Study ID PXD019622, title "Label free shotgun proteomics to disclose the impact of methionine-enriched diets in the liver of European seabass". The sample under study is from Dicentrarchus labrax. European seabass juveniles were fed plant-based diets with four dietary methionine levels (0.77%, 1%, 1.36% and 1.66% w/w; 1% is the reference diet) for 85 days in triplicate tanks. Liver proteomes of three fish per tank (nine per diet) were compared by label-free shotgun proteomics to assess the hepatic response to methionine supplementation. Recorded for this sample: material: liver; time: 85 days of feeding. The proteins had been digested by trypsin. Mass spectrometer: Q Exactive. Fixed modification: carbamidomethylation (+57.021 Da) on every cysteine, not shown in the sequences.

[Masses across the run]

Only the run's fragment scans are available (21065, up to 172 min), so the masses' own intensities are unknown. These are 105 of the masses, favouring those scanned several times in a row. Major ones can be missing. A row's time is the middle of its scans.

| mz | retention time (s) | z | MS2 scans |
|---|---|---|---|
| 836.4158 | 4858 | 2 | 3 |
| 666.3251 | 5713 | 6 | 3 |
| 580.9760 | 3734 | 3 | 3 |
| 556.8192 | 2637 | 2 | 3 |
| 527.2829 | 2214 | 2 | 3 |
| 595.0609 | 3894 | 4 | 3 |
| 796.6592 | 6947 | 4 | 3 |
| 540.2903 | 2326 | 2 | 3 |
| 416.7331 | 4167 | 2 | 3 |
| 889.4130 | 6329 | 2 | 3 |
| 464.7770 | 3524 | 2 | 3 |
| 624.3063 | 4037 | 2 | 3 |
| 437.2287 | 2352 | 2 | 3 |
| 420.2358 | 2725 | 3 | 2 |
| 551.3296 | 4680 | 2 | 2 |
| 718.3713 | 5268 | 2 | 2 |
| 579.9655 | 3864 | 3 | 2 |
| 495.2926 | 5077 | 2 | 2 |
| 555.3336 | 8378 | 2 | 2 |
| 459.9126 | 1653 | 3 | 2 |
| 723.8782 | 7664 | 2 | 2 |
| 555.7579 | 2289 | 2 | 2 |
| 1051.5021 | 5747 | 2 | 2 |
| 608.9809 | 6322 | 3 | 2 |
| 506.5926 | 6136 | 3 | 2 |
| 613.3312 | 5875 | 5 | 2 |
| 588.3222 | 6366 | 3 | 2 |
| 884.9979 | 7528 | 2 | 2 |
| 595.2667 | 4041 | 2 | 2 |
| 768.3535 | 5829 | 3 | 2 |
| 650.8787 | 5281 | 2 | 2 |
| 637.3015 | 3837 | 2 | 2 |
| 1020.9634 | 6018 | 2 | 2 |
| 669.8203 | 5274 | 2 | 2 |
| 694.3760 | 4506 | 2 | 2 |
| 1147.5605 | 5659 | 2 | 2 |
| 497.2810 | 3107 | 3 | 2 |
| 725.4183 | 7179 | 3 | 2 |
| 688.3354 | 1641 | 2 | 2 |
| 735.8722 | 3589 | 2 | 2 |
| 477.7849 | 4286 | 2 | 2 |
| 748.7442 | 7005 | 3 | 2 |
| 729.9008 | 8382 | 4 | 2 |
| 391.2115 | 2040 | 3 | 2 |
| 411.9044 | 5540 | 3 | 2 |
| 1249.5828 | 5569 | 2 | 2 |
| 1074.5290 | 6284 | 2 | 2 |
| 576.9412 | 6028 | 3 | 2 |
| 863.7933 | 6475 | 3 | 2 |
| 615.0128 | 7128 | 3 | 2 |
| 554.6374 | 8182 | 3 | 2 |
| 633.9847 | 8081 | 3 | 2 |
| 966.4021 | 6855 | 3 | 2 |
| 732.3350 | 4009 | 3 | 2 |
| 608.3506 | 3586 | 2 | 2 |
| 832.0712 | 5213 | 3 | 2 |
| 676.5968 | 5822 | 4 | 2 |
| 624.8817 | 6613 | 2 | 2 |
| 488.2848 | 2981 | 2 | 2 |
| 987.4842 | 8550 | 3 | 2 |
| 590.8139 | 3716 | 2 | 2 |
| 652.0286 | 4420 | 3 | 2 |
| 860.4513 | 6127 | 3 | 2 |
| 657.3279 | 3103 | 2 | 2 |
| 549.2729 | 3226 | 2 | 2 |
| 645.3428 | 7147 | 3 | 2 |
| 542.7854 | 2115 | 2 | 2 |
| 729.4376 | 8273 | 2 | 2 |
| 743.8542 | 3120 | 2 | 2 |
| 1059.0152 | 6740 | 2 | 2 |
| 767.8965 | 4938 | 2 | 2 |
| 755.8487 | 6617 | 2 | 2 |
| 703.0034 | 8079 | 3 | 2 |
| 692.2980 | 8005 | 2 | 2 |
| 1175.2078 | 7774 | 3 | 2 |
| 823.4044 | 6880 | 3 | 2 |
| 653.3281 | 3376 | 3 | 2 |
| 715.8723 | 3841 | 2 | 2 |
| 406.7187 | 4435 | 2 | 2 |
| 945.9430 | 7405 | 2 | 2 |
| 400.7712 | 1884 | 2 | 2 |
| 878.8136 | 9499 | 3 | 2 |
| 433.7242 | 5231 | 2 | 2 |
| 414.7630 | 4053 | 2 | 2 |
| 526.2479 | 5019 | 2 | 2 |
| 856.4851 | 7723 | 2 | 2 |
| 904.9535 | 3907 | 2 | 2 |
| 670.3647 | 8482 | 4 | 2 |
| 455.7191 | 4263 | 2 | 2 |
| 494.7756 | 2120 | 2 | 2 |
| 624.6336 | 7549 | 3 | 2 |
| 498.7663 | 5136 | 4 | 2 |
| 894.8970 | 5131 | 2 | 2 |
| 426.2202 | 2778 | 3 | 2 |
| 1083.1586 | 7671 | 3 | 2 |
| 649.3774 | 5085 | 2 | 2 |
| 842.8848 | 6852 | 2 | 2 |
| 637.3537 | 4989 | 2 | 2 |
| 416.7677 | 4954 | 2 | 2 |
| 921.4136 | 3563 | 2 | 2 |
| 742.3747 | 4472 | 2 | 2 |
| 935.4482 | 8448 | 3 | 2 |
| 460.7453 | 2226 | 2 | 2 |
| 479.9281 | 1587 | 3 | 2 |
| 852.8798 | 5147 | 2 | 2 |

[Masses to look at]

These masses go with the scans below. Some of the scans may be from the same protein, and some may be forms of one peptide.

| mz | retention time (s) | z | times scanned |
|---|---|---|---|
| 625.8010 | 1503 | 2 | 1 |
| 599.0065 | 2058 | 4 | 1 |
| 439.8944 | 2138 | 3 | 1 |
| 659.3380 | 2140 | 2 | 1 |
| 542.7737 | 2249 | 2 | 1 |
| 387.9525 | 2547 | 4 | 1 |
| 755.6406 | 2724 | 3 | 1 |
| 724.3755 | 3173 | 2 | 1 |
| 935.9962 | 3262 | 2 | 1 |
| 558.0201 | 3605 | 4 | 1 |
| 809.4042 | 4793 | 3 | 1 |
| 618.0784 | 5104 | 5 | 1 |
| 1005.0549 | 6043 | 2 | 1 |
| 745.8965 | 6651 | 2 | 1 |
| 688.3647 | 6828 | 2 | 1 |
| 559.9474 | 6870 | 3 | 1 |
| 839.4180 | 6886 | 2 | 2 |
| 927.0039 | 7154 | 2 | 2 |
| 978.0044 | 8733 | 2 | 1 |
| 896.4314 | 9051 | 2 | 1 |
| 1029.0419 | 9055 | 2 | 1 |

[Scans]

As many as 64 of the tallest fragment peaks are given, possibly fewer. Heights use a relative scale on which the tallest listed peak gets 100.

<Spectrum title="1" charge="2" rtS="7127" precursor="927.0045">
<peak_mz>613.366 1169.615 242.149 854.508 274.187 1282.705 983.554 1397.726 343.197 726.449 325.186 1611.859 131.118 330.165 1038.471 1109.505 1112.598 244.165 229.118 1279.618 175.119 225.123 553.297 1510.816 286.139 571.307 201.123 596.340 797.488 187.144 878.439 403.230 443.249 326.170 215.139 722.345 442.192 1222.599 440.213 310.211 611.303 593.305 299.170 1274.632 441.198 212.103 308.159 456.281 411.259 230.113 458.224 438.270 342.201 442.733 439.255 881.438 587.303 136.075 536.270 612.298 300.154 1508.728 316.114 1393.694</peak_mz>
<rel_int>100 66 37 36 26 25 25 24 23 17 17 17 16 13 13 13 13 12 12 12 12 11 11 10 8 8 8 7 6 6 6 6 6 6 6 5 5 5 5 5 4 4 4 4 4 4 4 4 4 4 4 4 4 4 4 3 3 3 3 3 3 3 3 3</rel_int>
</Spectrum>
Call: LQTLDLGEEGAIPLEVR (0.99)
Peaks accounted for: 175.119 -> y1, 187.144 -> TL-CO internal, 201.123 -> LD-CO internal, 212.103 -> QT-H2O internal, 215.139 -> TL internal, 225.123 -> b2-NH3, 229.118 -> LD internal, 230.113 -> QT internal, 242.149 -> b2, 274.187 -> y2, 286.139 -> DLG internal, 300.154 -> LGE internal, 316.114 -> GEE internal, 325.186 -> b3-H2O, 326.170 -> b3-NH3, 330.165 -> TLD internal, 342.201 -> LDL internal, 343.197 -> b3, 403.230 -> y3, 438.270 -> b4-H2O, 439.255 -> b4-NH3, 443.249 -> TLDL internal, 456.281 -> b4, 458.224 -> QTLD internal, 553.297 -> b5-H2O, 571.307 -> b5, 596.340 -> y5-NH3, 613.366 -> y5, 726.449 -> y6, 797.488 -> y7, 854.508 -> y8, 983.554 -> y9, 1112.598 -> y10, 1169.615 -> y11, 1282.705 -> y12, 1397.726 -> y13, 1510.816 -> y14, 1611.859 -> y15

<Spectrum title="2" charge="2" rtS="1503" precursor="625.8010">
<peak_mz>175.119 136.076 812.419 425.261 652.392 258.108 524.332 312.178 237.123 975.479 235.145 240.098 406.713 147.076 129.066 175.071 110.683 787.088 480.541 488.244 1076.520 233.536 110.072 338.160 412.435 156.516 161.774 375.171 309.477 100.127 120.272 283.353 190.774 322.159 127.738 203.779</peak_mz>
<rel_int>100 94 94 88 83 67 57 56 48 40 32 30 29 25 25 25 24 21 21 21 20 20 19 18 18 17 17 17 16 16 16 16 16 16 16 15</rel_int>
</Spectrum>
Call: SSTYCQVIHR (0.99)
Peaks accounted for: 110.072 -> H immonium, 136.076 -> Y immonium, 147.076 -> a2, 175.071 -> b2, 175.119 -> y1, 258.108 -> b3-H2O, 312.178 -> y2, 406.713 -> y6++, 425.261 -> y3, 488.244 -> y7++, 524.332 -> y4, 652.392 -> y5, 812.419 -> y6, 975.479 -> y7, 1076.520 -> y8

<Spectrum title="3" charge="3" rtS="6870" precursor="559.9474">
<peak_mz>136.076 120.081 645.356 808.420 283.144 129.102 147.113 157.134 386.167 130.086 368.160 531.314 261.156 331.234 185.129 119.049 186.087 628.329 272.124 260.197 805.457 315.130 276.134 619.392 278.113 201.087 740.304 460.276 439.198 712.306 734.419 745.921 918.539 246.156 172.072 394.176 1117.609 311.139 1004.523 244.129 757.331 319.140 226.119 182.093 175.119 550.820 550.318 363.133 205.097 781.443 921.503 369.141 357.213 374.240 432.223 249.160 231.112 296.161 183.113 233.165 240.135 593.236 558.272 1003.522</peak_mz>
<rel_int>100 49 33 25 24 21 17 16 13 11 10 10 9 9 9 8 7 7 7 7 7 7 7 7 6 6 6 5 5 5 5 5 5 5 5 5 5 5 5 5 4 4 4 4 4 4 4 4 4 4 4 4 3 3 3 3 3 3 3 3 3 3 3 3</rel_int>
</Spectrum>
Call: YFGAFGNLYNAEAIK (0.99)
Peaks accounted for: 120.081 -> F immonium, 129.102 -> y1-H2O, 130.086 -> y1-NH3, 136.076 -> Y immonium, 147.113 -> y1, 157.134 -> AI-CO internal, 172.072 -> GN internal, 185.129 -> AI internal, 186.087 -> NA internal, 201.087 -> AE internal, 205.097 -> FG internal, 260.197 -> y2, 272.124 -> AEA internal, 276.134 -> FGA internal, 278.113 -> YN internal, 283.144 -> a2, 311.139 -> b2, 315.130 -> NAE internal, 319.140 -> FGN internal, 331.234 -> y3, 368.160 -> b3, 386.167 -> NAEA internal, 432.223 -> FGNL internal, 439.198 -> b4, 460.276 -> y4, 531.314 -> y5, 628.329 -> y6-NH3, 645.356 -> y6, 740.304 -> b7-NH3, 757.331 -> b7, 808.420 -> y7, 921.503 -> y8

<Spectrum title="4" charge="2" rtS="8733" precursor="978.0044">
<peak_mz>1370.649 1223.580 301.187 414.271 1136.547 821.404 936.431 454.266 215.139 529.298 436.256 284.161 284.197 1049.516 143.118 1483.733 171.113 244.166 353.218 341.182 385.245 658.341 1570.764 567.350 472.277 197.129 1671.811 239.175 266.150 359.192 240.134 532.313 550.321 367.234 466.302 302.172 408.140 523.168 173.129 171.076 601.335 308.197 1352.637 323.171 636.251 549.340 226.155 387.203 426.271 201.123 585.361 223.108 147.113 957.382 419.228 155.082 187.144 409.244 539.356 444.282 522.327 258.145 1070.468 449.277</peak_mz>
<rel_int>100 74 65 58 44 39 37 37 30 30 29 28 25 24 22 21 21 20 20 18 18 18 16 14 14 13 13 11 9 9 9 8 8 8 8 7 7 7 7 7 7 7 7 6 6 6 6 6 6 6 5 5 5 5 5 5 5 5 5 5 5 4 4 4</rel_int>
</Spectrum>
Call: GIITSIFSSLDYEDIGPK (0.99)
Peaks accounted for: 143.118 -> a2, 147.113 -> y1, 155.082 -> GP internal, 171.113 -> b2, 173.129 -> SI-CO internal, 187.144 -> IT-CO internal, 197.129 -> IT-H2O internal, 201.123 -> SI internal, 215.139 -> IT internal, 226.155 -> y2-H2O, 244.166 -> y2, 284.161 -> y3-NH3, 284.197 -> b3, 301.187 -> y3, 302.172 -> ITS internal, 367.234 -> b4-H2O, 385.245 -> b4, 408.140 -> DYE internal, 414.271 -> y4, 444.282 -> a5, 454.266 -> b5-H2O, 472.277 -> b5, 523.168 -> DYED internal, 529.298 -> y5, 567.350 -> b6-H2O, 585.361 -> b6, 658.341 -> y6, 821.404 -> y7, 936.431 -> y8, 1049.516 -> y9, 1136.547 -> y10, 1223.580 -> y11, 1352.637 -> y12-H2O, 1370.649 -> y12, 1483.733 -> y13, 1570.764 -> y14, 1671.811 -> y15

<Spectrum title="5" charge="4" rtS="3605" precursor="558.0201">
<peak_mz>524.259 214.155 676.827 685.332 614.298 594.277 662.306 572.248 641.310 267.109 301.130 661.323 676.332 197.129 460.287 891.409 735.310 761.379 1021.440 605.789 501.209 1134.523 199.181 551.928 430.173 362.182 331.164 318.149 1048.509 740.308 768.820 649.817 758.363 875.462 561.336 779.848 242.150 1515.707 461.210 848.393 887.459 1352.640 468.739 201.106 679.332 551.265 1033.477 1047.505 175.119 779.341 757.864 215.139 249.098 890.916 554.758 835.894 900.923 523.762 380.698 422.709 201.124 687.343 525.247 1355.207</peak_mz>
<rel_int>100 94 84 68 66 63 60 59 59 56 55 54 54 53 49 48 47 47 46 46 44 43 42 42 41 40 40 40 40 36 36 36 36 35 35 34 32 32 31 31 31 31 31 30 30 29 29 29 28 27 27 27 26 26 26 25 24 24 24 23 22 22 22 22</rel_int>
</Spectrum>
Call: QIYHHVTGQYAAYHELPMA (0.90)
Peaks accounted for: 201.124 -> VT internal, 214.155 -> a2, 242.150 -> b2, 249.098 -> HE-H2O internal, 267.109 -> HE internal, 301.130 -> YH internal, 318.149 -> y3, 331.164 -> b5-H2O++, 380.698 -> b6-H2O++, 430.173 -> YHE internal, 468.739 -> b8++, 501.209 -> AYHE internal, 523.762 -> b9-H2O++, 524.259 -> b4-H2O, 525.247 -> b4-NH3, 605.789 -> b10-NH3++, 614.298 -> b10++, 641.310 -> b11-NH3++, 649.817 -> b11++, 661.323 -> b5-H2O, 662.306 -> b5-NH3, 676.332 -> b12-H2O++, 676.827 -> b12-NH3++, 679.332 -> b5, 685.332 -> b12++, 757.864 -> b13-H2O++, 758.363 -> b13-NH3++, 761.379 -> b6-NH3, 835.894 -> y15-NH3++, 890.916 -> b15-H2O++, 891.409 -> b15-NH3++, 1047.505 -> b9-NH3, 1352.640 -> b12-NH3, 1515.707 -> b13-NH3

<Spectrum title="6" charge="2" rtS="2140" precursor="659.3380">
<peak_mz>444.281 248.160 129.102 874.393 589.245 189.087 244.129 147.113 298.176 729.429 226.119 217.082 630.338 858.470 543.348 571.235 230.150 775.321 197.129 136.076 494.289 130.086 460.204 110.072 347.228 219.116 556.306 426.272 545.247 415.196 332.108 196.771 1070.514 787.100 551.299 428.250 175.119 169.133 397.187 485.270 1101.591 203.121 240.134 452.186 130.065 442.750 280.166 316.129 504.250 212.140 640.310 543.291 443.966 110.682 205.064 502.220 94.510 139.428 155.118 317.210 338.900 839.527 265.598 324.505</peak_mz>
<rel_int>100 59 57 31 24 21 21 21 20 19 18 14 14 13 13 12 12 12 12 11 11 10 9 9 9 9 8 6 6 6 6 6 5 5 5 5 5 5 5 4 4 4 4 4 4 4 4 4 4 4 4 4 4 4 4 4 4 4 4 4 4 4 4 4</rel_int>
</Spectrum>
Call: SEDKEWVPVTK (0.99)
Peaks accounted for: 129.102 -> y1-H2O, 130.086 -> y1-NH3, 147.113 -> y1, 169.133 -> VP-CO internal, 189.087 -> a2, 197.129 -> VP internal, 217.082 -> b2, 230.150 -> y2-H2O, 244.129 -> DK internal, 248.160 -> y2, 280.166 -> PVT-H2O internal, 298.176 -> PVT internal, 316.129 -> EW internal, 332.108 -> b3, 347.228 -> y3, 397.187 -> EWV-H2O internal, 415.196 -> EWV internal, 426.272 -> y4-H2O, 444.281 -> y4, 460.204 -> b4, 485.270 -> y8-NH3++, 543.291 -> KEWV internal, 543.348 -> y5, 551.299 -> y9++, 571.235 -> b5-H2O, 589.245 -> b5, 729.429 -> y6, 775.321 -> b6, 858.470 -> y7, 874.393 -> b7, 1070.514 -> b9, 1101.591 -> y9

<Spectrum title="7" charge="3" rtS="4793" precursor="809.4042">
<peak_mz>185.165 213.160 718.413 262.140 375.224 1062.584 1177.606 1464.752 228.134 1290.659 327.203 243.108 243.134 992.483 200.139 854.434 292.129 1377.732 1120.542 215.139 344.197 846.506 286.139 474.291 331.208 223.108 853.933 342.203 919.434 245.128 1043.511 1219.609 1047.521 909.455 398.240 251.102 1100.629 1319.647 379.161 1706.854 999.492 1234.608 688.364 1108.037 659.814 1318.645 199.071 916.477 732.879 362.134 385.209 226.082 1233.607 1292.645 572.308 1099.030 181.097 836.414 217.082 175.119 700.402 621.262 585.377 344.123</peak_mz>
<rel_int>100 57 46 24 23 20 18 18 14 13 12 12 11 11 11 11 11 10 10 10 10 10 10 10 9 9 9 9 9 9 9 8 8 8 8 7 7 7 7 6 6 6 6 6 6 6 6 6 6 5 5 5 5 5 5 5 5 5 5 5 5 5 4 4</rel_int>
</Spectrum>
Call: VLESYQNQSSLDSEKPFVLDK (0.99)
Peaks accounted for: 185.165 -> a2, 199.071 -> ES-H2O internal, 213.160 -> b2, 215.139 -> LE-CO internal, 217.082 -> ES internal, 223.108 -> SY-CO internal, 243.108 -> QN internal, 243.134 -> LE internal, 245.128 -> PF internal, 251.102 -> SY internal, 262.140 -> y2, 292.129 -> YQ internal, 342.203 -> b3, 344.197 -> PFV internal, 375.224 -> y3, 379.161 -> SYQ internal, 474.291 -> y4, 572.308 -> PFVLD internal, 700.402 -> y6-H2O, 718.413 -> y6, 732.879 -> y13++, 846.506 -> y7, 853.933 -> y15++, 854.434 -> y15++ M+1, 909.455 -> y16-NH3++, 999.492 -> y17++, 1062.584 -> y9, 1177.606 -> y10, 1377.732 -> y12, 1464.752 -> y13, 1706.854 -> y15

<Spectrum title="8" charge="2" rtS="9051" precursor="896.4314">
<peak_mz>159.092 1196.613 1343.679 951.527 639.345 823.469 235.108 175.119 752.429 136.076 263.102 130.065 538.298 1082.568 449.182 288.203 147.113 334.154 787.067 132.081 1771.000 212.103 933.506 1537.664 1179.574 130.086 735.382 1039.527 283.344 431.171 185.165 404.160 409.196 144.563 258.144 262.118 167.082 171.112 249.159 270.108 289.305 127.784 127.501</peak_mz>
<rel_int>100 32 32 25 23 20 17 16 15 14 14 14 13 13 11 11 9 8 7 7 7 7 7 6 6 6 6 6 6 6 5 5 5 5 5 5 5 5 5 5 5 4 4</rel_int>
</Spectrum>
Call: DFWFNMQALTSYLR (0.99)
Peaks accounted for: 136.076 -> Y immonium, 159.092 -> W immonium, 175.119 -> y1, 235.108 -> a2, 262.118 -> FN internal, 263.102 -> b2, 288.203 -> y2, 334.154 -> FW internal, 431.171 -> b3-H2O, 449.182 -> b3, 538.298 -> y4, 639.345 -> y5, 752.429 -> y6, 823.469 -> y7, 951.527 -> y8, 1082.568 -> y9, 1179.574 -> y10-NH3, 1196.613 -> y10, 1343.679 -> y11

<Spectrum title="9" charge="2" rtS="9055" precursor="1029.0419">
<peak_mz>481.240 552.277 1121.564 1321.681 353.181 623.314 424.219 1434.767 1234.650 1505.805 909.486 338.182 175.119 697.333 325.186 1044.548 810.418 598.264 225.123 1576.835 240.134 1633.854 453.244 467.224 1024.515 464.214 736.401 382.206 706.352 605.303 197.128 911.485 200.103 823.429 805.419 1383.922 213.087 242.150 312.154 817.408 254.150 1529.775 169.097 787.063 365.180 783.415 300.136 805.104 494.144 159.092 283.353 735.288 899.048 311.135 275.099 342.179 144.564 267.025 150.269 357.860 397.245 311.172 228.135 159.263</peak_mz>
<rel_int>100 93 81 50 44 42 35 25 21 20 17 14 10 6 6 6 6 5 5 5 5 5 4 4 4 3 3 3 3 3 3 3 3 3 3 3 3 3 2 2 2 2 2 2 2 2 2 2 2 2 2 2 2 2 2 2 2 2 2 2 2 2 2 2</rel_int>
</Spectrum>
Call: (-17.03)-QLQAGAALSLPDVLVMEYR (0.99)
Peaks accounted for: 175.119 -> y1, 197.128 -> a2, 200.103 -> QA internal, 213.087 -> PD internal, 225.123 -> b2, 242.150 -> LQ internal, 312.154 -> PDV internal, 325.186 -> a3, 338.182 -> y2, 353.181 -> b3, 424.219 -> b4, 453.244 -> a5, 464.214 -> b5-NH3, 467.224 -> y3, 481.240 -> b5, 552.277 -> b6, 598.264 -> y4, 605.303 -> b7-H2O, 623.314 -> b7, 697.333 -> y5, 736.401 -> b8, 805.419 -> b9-H2O, 810.418 -> y6, 823.429 -> b9, 909.486 -> y7, 1024.515 -> y8, 1121.564 -> y9, 1234.650 -> y10, 1321.681 -> y11, 1434.767 -> y12, 1505.805 -> y13, 1576.835 -> y14, 1633.854 -> y15

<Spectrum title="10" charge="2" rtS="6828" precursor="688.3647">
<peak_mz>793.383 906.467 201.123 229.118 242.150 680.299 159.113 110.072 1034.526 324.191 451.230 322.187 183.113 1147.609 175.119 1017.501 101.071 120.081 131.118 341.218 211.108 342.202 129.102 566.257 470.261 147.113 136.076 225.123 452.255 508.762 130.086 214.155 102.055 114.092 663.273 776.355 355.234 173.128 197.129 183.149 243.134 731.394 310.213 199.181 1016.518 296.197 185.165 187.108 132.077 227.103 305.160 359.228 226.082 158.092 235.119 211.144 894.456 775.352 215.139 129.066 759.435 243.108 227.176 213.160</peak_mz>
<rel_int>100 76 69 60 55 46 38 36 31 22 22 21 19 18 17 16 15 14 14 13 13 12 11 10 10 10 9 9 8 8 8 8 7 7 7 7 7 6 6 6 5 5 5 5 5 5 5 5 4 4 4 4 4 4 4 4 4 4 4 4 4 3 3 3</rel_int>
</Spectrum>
Call: unassigned

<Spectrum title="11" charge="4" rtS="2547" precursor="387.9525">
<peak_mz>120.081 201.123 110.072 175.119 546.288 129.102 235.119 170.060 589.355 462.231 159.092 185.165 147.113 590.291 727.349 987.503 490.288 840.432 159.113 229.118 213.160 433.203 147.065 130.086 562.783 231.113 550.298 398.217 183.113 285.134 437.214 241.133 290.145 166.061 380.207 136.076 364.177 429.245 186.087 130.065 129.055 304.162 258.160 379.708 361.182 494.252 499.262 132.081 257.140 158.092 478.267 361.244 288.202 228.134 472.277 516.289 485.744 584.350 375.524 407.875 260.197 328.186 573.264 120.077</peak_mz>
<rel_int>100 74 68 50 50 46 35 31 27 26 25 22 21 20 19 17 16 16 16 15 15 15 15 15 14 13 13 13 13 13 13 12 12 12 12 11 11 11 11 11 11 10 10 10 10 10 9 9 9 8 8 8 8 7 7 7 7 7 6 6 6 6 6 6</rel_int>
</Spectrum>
Call: VLDPHFLHQTADR (0.99)
Peaks accounted for: 110.072 -> H immonium, 120.081 -> F immonium, 158.092 -> y1-NH3, 175.119 -> y1, 185.165 -> a2, 213.160 -> b2, 290.145 -> y2, 328.186 -> b3, 361.182 -> y3, 364.177 -> y6++, 375.524 -> y9+++, 398.217 -> HFL internal, 407.875 -> y10+++, 462.231 -> y4, 485.744 -> y8-NH3++, 494.252 -> y8++, 562.783 -> y9++, 573.264 -> y5-NH3, 590.291 -> y5, 727.349 -> y6, 840.432 -> y7, 987.503 -> y8

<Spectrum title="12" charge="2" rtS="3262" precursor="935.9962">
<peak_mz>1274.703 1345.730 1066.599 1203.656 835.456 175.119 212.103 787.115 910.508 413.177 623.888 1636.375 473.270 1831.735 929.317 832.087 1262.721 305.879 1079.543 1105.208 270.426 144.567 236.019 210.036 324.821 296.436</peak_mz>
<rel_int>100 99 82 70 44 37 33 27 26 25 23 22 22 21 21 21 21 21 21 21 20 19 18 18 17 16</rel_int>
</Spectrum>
Call: SNPNIAAHGVTVLHGLDR (0.90)
Peaks accounted for: 175.119 -> y1, 212.103 -> NP internal, 413.177 -> b4, 835.456 -> y16++, 910.508 -> y8, 1066.599 -> y10, 1203.656 -> y11, 1345.730 -> y13

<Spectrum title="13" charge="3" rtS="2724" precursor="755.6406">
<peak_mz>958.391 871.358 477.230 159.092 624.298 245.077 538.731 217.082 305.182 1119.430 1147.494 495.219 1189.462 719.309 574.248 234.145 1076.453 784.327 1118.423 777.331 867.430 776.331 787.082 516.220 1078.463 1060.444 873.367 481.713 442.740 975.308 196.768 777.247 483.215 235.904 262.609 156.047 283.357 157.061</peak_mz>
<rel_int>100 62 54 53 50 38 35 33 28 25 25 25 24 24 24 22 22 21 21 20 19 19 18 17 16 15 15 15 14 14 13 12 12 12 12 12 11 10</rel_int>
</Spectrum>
Call: DELHHSGWNACSSCFGDASK (0.99)
Peaks accounted for: 159.092 -> W immonium, 217.082 -> a2, 234.145 -> y2, 245.077 -> b2, 305.182 -> y3, 477.230 -> y5, 481.713 -> b8++, 495.219 -> b4, 538.731 -> b9++, 574.248 -> b10++, 624.298 -> y6, 719.309 -> b6, 776.331 -> b7, 784.327 -> y7, 871.358 -> y8, 958.391 -> y9, 1076.453 -> b9, 1118.423 -> y10, 1119.430 -> y10 M+1, 1147.494 -> b10, 1189.462 -> y11

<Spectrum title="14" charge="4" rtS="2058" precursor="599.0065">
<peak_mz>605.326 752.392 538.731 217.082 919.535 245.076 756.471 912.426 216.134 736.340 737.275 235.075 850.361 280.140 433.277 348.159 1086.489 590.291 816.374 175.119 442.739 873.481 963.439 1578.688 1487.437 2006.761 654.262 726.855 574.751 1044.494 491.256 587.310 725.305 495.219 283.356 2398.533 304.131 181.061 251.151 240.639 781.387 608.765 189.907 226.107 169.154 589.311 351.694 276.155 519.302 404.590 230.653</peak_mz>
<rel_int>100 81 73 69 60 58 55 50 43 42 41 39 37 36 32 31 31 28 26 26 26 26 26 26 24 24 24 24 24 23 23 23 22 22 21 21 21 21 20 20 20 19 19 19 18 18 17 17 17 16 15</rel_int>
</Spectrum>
Against scan 13, the neutral mass is about 128.10 Da heavier. The peaks in common include scan 13's b2, b4 and b9++. Shifted by that mass: scan 13's y3 to 433.277 (y4 here), y5 to 605.326 (y6 here), y6 to 752.392 (y7 here), y7 to 912.426 (y8 here), y9 to 1086.489 (y10 here).
Call: DELHHSGWNACSSCFGDASKK (0.90)
Peaks accounted for: 217.082 -> a2, 245.076 -> b2, 433.277 -> y4, 495.219 -> b4, 538.731 -> b9++, 587.310 -> y6-H2O, 605.326 -> y6, 654.262 -> b11++, 752.392 -> y7, 912.426 -> y8, 1086.489 -> y10

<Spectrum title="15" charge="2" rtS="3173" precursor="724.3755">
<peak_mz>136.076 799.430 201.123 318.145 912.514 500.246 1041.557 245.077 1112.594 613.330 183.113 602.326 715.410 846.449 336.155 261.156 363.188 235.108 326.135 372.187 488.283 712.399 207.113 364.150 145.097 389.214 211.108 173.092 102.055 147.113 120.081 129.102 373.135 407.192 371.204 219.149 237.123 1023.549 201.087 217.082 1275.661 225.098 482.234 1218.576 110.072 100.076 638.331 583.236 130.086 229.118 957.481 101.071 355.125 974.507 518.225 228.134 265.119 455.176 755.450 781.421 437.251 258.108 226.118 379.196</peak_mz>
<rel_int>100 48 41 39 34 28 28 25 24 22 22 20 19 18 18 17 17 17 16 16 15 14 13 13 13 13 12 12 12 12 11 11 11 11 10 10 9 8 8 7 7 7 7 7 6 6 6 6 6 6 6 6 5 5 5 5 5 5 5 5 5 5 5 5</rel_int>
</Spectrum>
Call: ATYAELSVLHSEK (0.99)
Peaks accounted for: 102.055 -> E immonium, 110.072 -> H immonium, 129.102 -> y1-H2O, 130.086 -> y1-NH3, 136.076 -> Y immonium, 145.097 -> a2, 147.113 -> y1, 173.092 -> b2, 183.113 -> LS-H2O internal, 201.087 -> AE internal, 201.123 -> LS internal, 207.113 -> YA-CO internal, 217.082 -> SE internal, 225.098 -> HS internal, 235.108 -> YA internal, 237.123 -> TY-CO internal, 265.119 -> TY internal, 318.145 -> b3-H2O, 336.155 -> b3, 363.188 -> y3, 364.150 -> YAE internal, 379.196 -> a4, 407.192 -> b4, 437.251 -> SVLH internal, 482.234 -> y4-H2O, 500.246 -> y4, 518.225 -> b5-H2O, 613.330 -> y5, 638.331 -> y11++, 712.399 -> y6, 781.421 -> y7-H2O, 799.430 -> y7, 912.514 -> y8, 1023.549 -> y9-H2O, 1041.557 -> y9, 1112.594 -> y10, 1275.661 -> y11

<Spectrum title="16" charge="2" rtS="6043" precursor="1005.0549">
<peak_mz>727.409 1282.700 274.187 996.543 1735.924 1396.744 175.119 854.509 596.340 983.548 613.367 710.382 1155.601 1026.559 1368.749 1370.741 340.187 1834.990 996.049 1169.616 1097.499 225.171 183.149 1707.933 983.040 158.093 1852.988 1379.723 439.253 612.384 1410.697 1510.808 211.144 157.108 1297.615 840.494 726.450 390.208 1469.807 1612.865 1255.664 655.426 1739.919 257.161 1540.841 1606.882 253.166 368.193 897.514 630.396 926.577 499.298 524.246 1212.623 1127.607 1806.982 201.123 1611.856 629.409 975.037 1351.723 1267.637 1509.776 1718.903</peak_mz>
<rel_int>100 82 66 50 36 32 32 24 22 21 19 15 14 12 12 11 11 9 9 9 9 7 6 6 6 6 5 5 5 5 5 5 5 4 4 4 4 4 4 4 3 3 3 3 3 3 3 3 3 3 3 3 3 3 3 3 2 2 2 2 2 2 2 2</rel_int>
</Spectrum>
Compared with scan 1, the neutral mass is about 156.10 Da heavier. Shared peaks include that scan's y5, y6, y8, y9, y11, y12, y14 and y15. Moved by the same mass: scan 1's b3 to 499.298 (b4 here), b4 to 612.384 (b5 here), b5 to 727.409 (b6 here).
Call: RLQTLDLGEEGAIPLEVR (0.99)
Peaks accounted for: 157.108 -> y1-H2O, 158.093 -> y1-NH3, 175.119 -> y1, 183.149 -> IP-CO internal, 211.144 -> IP internal, 253.166 -> b2-NH3, 257.161 -> y2-NH3, 274.187 -> y2, 340.187 -> PLE internal, 439.253 -> PLEV internal, 499.298 -> b4, 596.340 -> y5-NH3, 612.384 -> b5, 613.367 -> y5, 710.382 -> b6-NH3, 726.450 -> y6, 727.409 -> b6, 840.494 -> b7, 854.509 -> y8, 897.514 -> b8, 983.548 -> y9, 996.049 -> precursor-H2O++, 996.543 -> precursor-NH3++, 1026.559 -> b9, 1127.607 -> a10, 1155.601 -> b10, 1169.616 -> y11, 1212.623 -> b11, 1282.700 -> y12, 1368.749 -> a13, 1379.723 -> b13-NH3, 1396.744 -> b13, 1510.808 -> y14, 1606.882 -> b15, 1611.856 -> y15, 1612.865 -> y15 M+1, 1707.933 -> a16, 1718.903 -> b16-NH3, 1735.924 -> b16, 1739.919 -> y16, 1834.990 -> b17, 1852.988 -> y17
Probable second peptide in the scan: TVNNAVITVPAYFNDSQR/2 at m/z 1005.01, with 201.123 -> b2, 390.208 -> y3, 1097.499 -> y9, 1297.615 -> y11, 1410.697 -> y12, 1509.776 -> y13

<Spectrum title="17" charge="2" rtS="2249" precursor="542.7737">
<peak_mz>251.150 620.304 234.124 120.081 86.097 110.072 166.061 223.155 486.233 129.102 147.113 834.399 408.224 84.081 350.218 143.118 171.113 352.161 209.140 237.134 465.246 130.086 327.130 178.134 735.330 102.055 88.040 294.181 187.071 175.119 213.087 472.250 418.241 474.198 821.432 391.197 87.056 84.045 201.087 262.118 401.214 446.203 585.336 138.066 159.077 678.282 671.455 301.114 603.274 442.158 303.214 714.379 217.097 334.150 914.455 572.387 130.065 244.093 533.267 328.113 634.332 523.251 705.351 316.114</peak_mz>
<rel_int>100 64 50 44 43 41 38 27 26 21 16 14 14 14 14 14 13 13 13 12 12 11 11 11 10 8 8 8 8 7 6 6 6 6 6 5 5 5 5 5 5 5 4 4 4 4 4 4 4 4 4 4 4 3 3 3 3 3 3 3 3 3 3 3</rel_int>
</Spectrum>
Call: LHVDPDNFK (0.99)
Peaks accounted for: 84.081 -> K-NH3 immonium, 86.097 -> L/I immonium, 87.056 -> N immonium, 88.040 -> D immonium, 110.072 -> H immonium, 120.081 -> F immonium, 129.102 -> y1-H2O, 130.086 -> y1-NH3, 147.113 -> y1, 209.140 -> HV-CO internal, 213.087 -> DP internal, 223.155 -> a2, 234.124 -> NF-CO internal, 237.134 -> HV internal, 251.150 -> b2, 262.118 -> NF internal, 294.181 -> y2, 327.130 -> PDN internal, 328.113 -> DPD internal, 350.218 -> b3, 352.161 -> HVD internal, 391.197 -> y3-NH3, 408.224 -> y3, 442.158 -> DPDN internal, 465.246 -> b4, 474.198 -> PDNF internal, 486.233 -> y8++, 523.251 -> y4, 603.274 -> y5-NH3, 620.304 -> y5, 735.330 -> y6, 834.399 -> y7

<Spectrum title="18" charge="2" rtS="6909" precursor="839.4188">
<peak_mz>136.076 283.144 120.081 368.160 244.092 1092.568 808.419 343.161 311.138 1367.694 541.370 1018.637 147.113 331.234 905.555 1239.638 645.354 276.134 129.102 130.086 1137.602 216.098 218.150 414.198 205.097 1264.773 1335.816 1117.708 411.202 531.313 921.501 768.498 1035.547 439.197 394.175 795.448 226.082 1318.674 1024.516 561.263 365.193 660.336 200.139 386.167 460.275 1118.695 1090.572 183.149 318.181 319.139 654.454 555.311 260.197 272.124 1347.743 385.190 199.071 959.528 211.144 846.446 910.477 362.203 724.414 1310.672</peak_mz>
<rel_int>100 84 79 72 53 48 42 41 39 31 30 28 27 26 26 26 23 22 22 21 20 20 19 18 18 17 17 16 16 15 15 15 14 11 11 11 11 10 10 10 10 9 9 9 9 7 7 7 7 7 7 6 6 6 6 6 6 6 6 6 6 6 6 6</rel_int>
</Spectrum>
Same neutral mass as scan 3, in a different charge state. Shared peaks include that scan's y1, y2, y3, y4, y5, y6, y7 and y8.
Call: YFGAFGNLYNAEAIK (0.99)
Peaks accounted for: 120.081 -> F immonium, 129.102 -> y1-H2O, 130.086 -> y1-NH3, 136.076 -> Y immonium, 147.113 -> y1, 205.097 -> FG internal, 260.197 -> y2, 272.124 -> AEA internal, 276.134 -> FGA internal, 283.144 -> a2, 311.138 -> b2, 319.139 -> FGN internal, 331.234 -> y3, 368.160 -> b3, 386.167 -> NAEA internal, 411.202 -> a4, 439.197 -> b4, 460.275 -> y4, 531.313 -> y5, 645.354 -> y6, 808.419 -> y7, 921.501 -> y8, 1035.547 -> y9, 1092.568 -> y10, 1239.638 -> y11, 1310.672 -> y12, 1367.694 -> y13

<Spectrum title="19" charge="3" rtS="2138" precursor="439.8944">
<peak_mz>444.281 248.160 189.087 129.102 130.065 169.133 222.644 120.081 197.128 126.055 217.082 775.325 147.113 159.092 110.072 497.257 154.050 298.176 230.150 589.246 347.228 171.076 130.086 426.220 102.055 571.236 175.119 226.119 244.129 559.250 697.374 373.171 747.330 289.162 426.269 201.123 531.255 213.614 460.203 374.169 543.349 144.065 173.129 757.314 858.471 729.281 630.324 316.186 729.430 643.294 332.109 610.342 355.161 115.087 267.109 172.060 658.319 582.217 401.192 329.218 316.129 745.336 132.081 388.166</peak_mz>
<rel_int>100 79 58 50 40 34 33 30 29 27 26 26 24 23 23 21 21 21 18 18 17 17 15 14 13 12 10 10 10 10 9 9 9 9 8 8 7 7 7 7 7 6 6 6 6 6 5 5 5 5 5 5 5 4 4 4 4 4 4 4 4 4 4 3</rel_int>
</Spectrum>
The same neutral mass as scan 6, in a different charge state and at about the same time. Recurring here: that scan's b6, y1, y2, y3, y4, y5, y6 and y7.
Call: SEDKEWVPVTK (0.99)
Peaks accounted for: 102.055 -> E immonium, 129.102 -> y1-H2O, 130.086 -> y1-NH3, 147.113 -> y1, 159.092 -> W immonium, 169.133 -> VP-CO internal, 173.129 -> VT-CO internal, 189.087 -> a2, 197.128 -> VP internal, 201.123 -> VT internal, 217.082 -> b2, 222.644 -> y4++, 230.150 -> y2-H2O, 244.129 -> DK internal, 248.160 -> y2, 298.176 -> PVT internal, 316.129 -> EW internal, 329.218 -> y3-H2O, 332.109 -> b3, 347.228 -> y3, 355.161 -> EDK-H2O internal, 373.171 -> EDK internal, 388.166 -> b6++, 426.269 -> y4-H2O, 444.281 -> y4, 460.203 -> b4, 543.349 -> y5, 559.250 -> DKEW internal, 571.236 -> b5-H2O, 589.246 -> b5, 729.430 -> y6, 747.330 -> a6, 757.314 -> b6-H2O, 775.325 -> b6, 858.471 -> y7

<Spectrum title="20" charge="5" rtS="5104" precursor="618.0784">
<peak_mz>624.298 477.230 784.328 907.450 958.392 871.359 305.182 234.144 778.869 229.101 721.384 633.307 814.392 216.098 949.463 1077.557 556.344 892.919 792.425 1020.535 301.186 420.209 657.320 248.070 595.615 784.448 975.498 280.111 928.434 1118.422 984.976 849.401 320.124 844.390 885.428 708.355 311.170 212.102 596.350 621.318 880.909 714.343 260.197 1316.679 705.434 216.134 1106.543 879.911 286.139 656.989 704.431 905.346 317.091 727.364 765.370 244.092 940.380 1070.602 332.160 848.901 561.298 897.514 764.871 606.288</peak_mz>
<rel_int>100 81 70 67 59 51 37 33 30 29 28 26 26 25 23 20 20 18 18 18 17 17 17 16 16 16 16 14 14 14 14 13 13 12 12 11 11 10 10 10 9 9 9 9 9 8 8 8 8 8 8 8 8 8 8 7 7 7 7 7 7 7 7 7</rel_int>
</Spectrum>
Relative to scan 13, the neutral mass is about 821.46 Da heavier. Recurring here: that scan's y2, y3, y5, y6, y7, y8, y9 and y10. Shifted by that mass, divided by the ion's charge: scan 13's b4 to 1316.679 (b11 here), b9++ to 949.463 (b16++ here), b10++ to 984.976 (b17++ here).
Call: LPMPNLRDELHHSGWNACSSCFGDASK (0.90)
Peaks accounted for: 212.102 -> PN internal, 216.134 -> y2-H2O, 229.101 -> PM internal, 234.144 -> y2, 244.092 -> GDA internal, 248.070 -> CS internal, 305.182 -> y3, 320.124 -> FGD internal, 420.209 -> y4, 477.230 -> y5, 606.288 -> y6-H2O, 624.298 -> y6, 633.307 -> b16+++, 656.989 -> b17+++, 657.320 -> b17+++ M+1, 727.364 -> b12++, 784.328 -> y7, 871.359 -> y8, 940.380 -> y9-H2O, 949.463 -> b16++, 958.392 -> y9, 984.976 -> b17++, 1118.422 -> y10, 1316.679 -> b11

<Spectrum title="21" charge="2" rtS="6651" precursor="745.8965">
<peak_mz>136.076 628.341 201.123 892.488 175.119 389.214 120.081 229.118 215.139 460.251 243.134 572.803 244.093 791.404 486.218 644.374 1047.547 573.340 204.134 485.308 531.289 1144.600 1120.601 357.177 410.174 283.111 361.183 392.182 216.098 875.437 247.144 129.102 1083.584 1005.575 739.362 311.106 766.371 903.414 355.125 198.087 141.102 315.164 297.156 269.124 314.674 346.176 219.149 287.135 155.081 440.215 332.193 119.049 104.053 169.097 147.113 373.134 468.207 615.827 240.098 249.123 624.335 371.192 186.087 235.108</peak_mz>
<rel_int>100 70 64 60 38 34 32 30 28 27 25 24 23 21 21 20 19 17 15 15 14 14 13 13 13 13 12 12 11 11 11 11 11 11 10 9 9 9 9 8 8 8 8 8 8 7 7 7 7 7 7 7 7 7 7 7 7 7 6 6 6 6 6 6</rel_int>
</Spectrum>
Call: LEQDIFTALAGQGK (0.99)
Peaks accounted for: 120.081 -> F immonium, 129.102 -> y1-H2O, 147.113 -> y1, 204.134 -> y2, 215.139 -> a2, 243.134 -> b2, 315.164 -> y3-NH3, 332.193 -> y3, 355.125 -> EQD-H2O internal, 357.177 -> QDI internal, 371.192 -> b3, 373.134 -> EQD internal, 389.214 -> y4, 460.251 -> y5, 468.207 -> b4-H2O, 486.218 -> b4, 573.340 -> y6, 615.827 -> y12-H2O++, 644.374 -> y7, 892.488 -> y9, 1005.575 -> y10, 1120.601 -> y11
Probable second peptide in the scan: DLYANTVLSGGTTM(+15.99)YPGIADR/3 at m/z 744.36, with 175.119 -> y1, 229.118 -> b2, 361.183 -> y3, 392.182 -> b3, 531.289 -> y5, 628.341 -> y6, 791.404 -> y7

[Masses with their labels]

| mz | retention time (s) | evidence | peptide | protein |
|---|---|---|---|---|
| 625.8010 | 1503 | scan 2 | SSTYCQVIHR | selenbp1 |
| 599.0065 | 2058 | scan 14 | DELHHSGWNACSSCFGDASKK | selenbp1 |
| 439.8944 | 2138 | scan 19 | SEDKEWVPVTK | rps2 |
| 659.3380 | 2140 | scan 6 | SEDKEWVPVTK | rps2 |
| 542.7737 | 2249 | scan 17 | LHVDPDNFK | Hemoglobin beta embryonic-2 (A0A1L6V011) (or a close relative) |
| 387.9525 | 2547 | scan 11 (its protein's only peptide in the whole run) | VLDPHFLHQTADR | st3gal4 (rests on one peptide) |
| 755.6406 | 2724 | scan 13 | DELHHSGWNACSSCFGDASK | selenbp1 |
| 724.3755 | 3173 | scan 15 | ATYAELSVLHSEK | Hemoglobin beta embryonic-2 (A0A1L6V011) (or a close relative) |
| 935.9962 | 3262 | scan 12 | SNPNIAAHGVTVLHGLDR | Hemoglobin beta embryonic-2 (A0A1L6V011) (or a close relative) |
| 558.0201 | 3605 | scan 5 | QIYHHVTGQYAAYHELPMA | Deoxyribose-phosphate aldolase (A0A8P4KMP5) |
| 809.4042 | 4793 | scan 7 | VLESYQNQSSLDSEKPFVLDK | 3-hydroxyisobutyryl-CoA hydrolase (A0A8P4GEC5) |
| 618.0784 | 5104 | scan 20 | LPMPNLRDELHHSGWNACSSCFGDASK | selenbp1 |
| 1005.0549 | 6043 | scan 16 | RLQTLDLGEEGAIPLEVR | selenbp1 |
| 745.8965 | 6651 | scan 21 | LEQDIFTALAGQGK | gmppaa |
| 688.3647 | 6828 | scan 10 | unknown | - |
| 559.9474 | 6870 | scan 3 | YFGAFGNLYNAEAIK | Hemoglobin beta embryonic-2 (A0A1L6V011) (or a close relative) |
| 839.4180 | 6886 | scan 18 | YFGAFGNLYNAEAIK | Hemoglobin beta embryonic-2 (A0A1L6V011) (or a close relative) |
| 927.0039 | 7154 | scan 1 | LQTLDLGEEGAIPLEVR | selenbp1 |
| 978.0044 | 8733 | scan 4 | GIITSIFSSLDYEDIGPK | Hemoglobin beta embryonic-2 (A0A1L6V011) (or a close relative) |
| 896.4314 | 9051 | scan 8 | DFWFNMQALTSYLR | fcho2 |
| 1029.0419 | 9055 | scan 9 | (-17.03)-QLQAGAALSLPDVLVMEYR | 3-hydroxyisobutyryl-CoA hydrolase (A0A8P4GEC5) |

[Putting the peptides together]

- Scans 1, 2, 13, 14, 16 and 20: 6 peptides of Methanethiol oxidase (selenbp1, A0A8C4DN00). These scans cover residues 68-105 and 253-270 of its 488 residues.
- Scans 3, 4, 12, 15, 17 and 18: 5 peptides of Hemoglobin beta embryonic-2 (LOC127373149, A0A1L6V011). These scans cover residues 10-27, 42-74 and 84-105 of its 147 residues.
- Scans 7 and 9: 2 peptides of 3-hydroxyisobutyryl-CoA hydrolase (A0A8P4GEC5). These scans cover residues 230-250 and 300-318 of its 373 residues.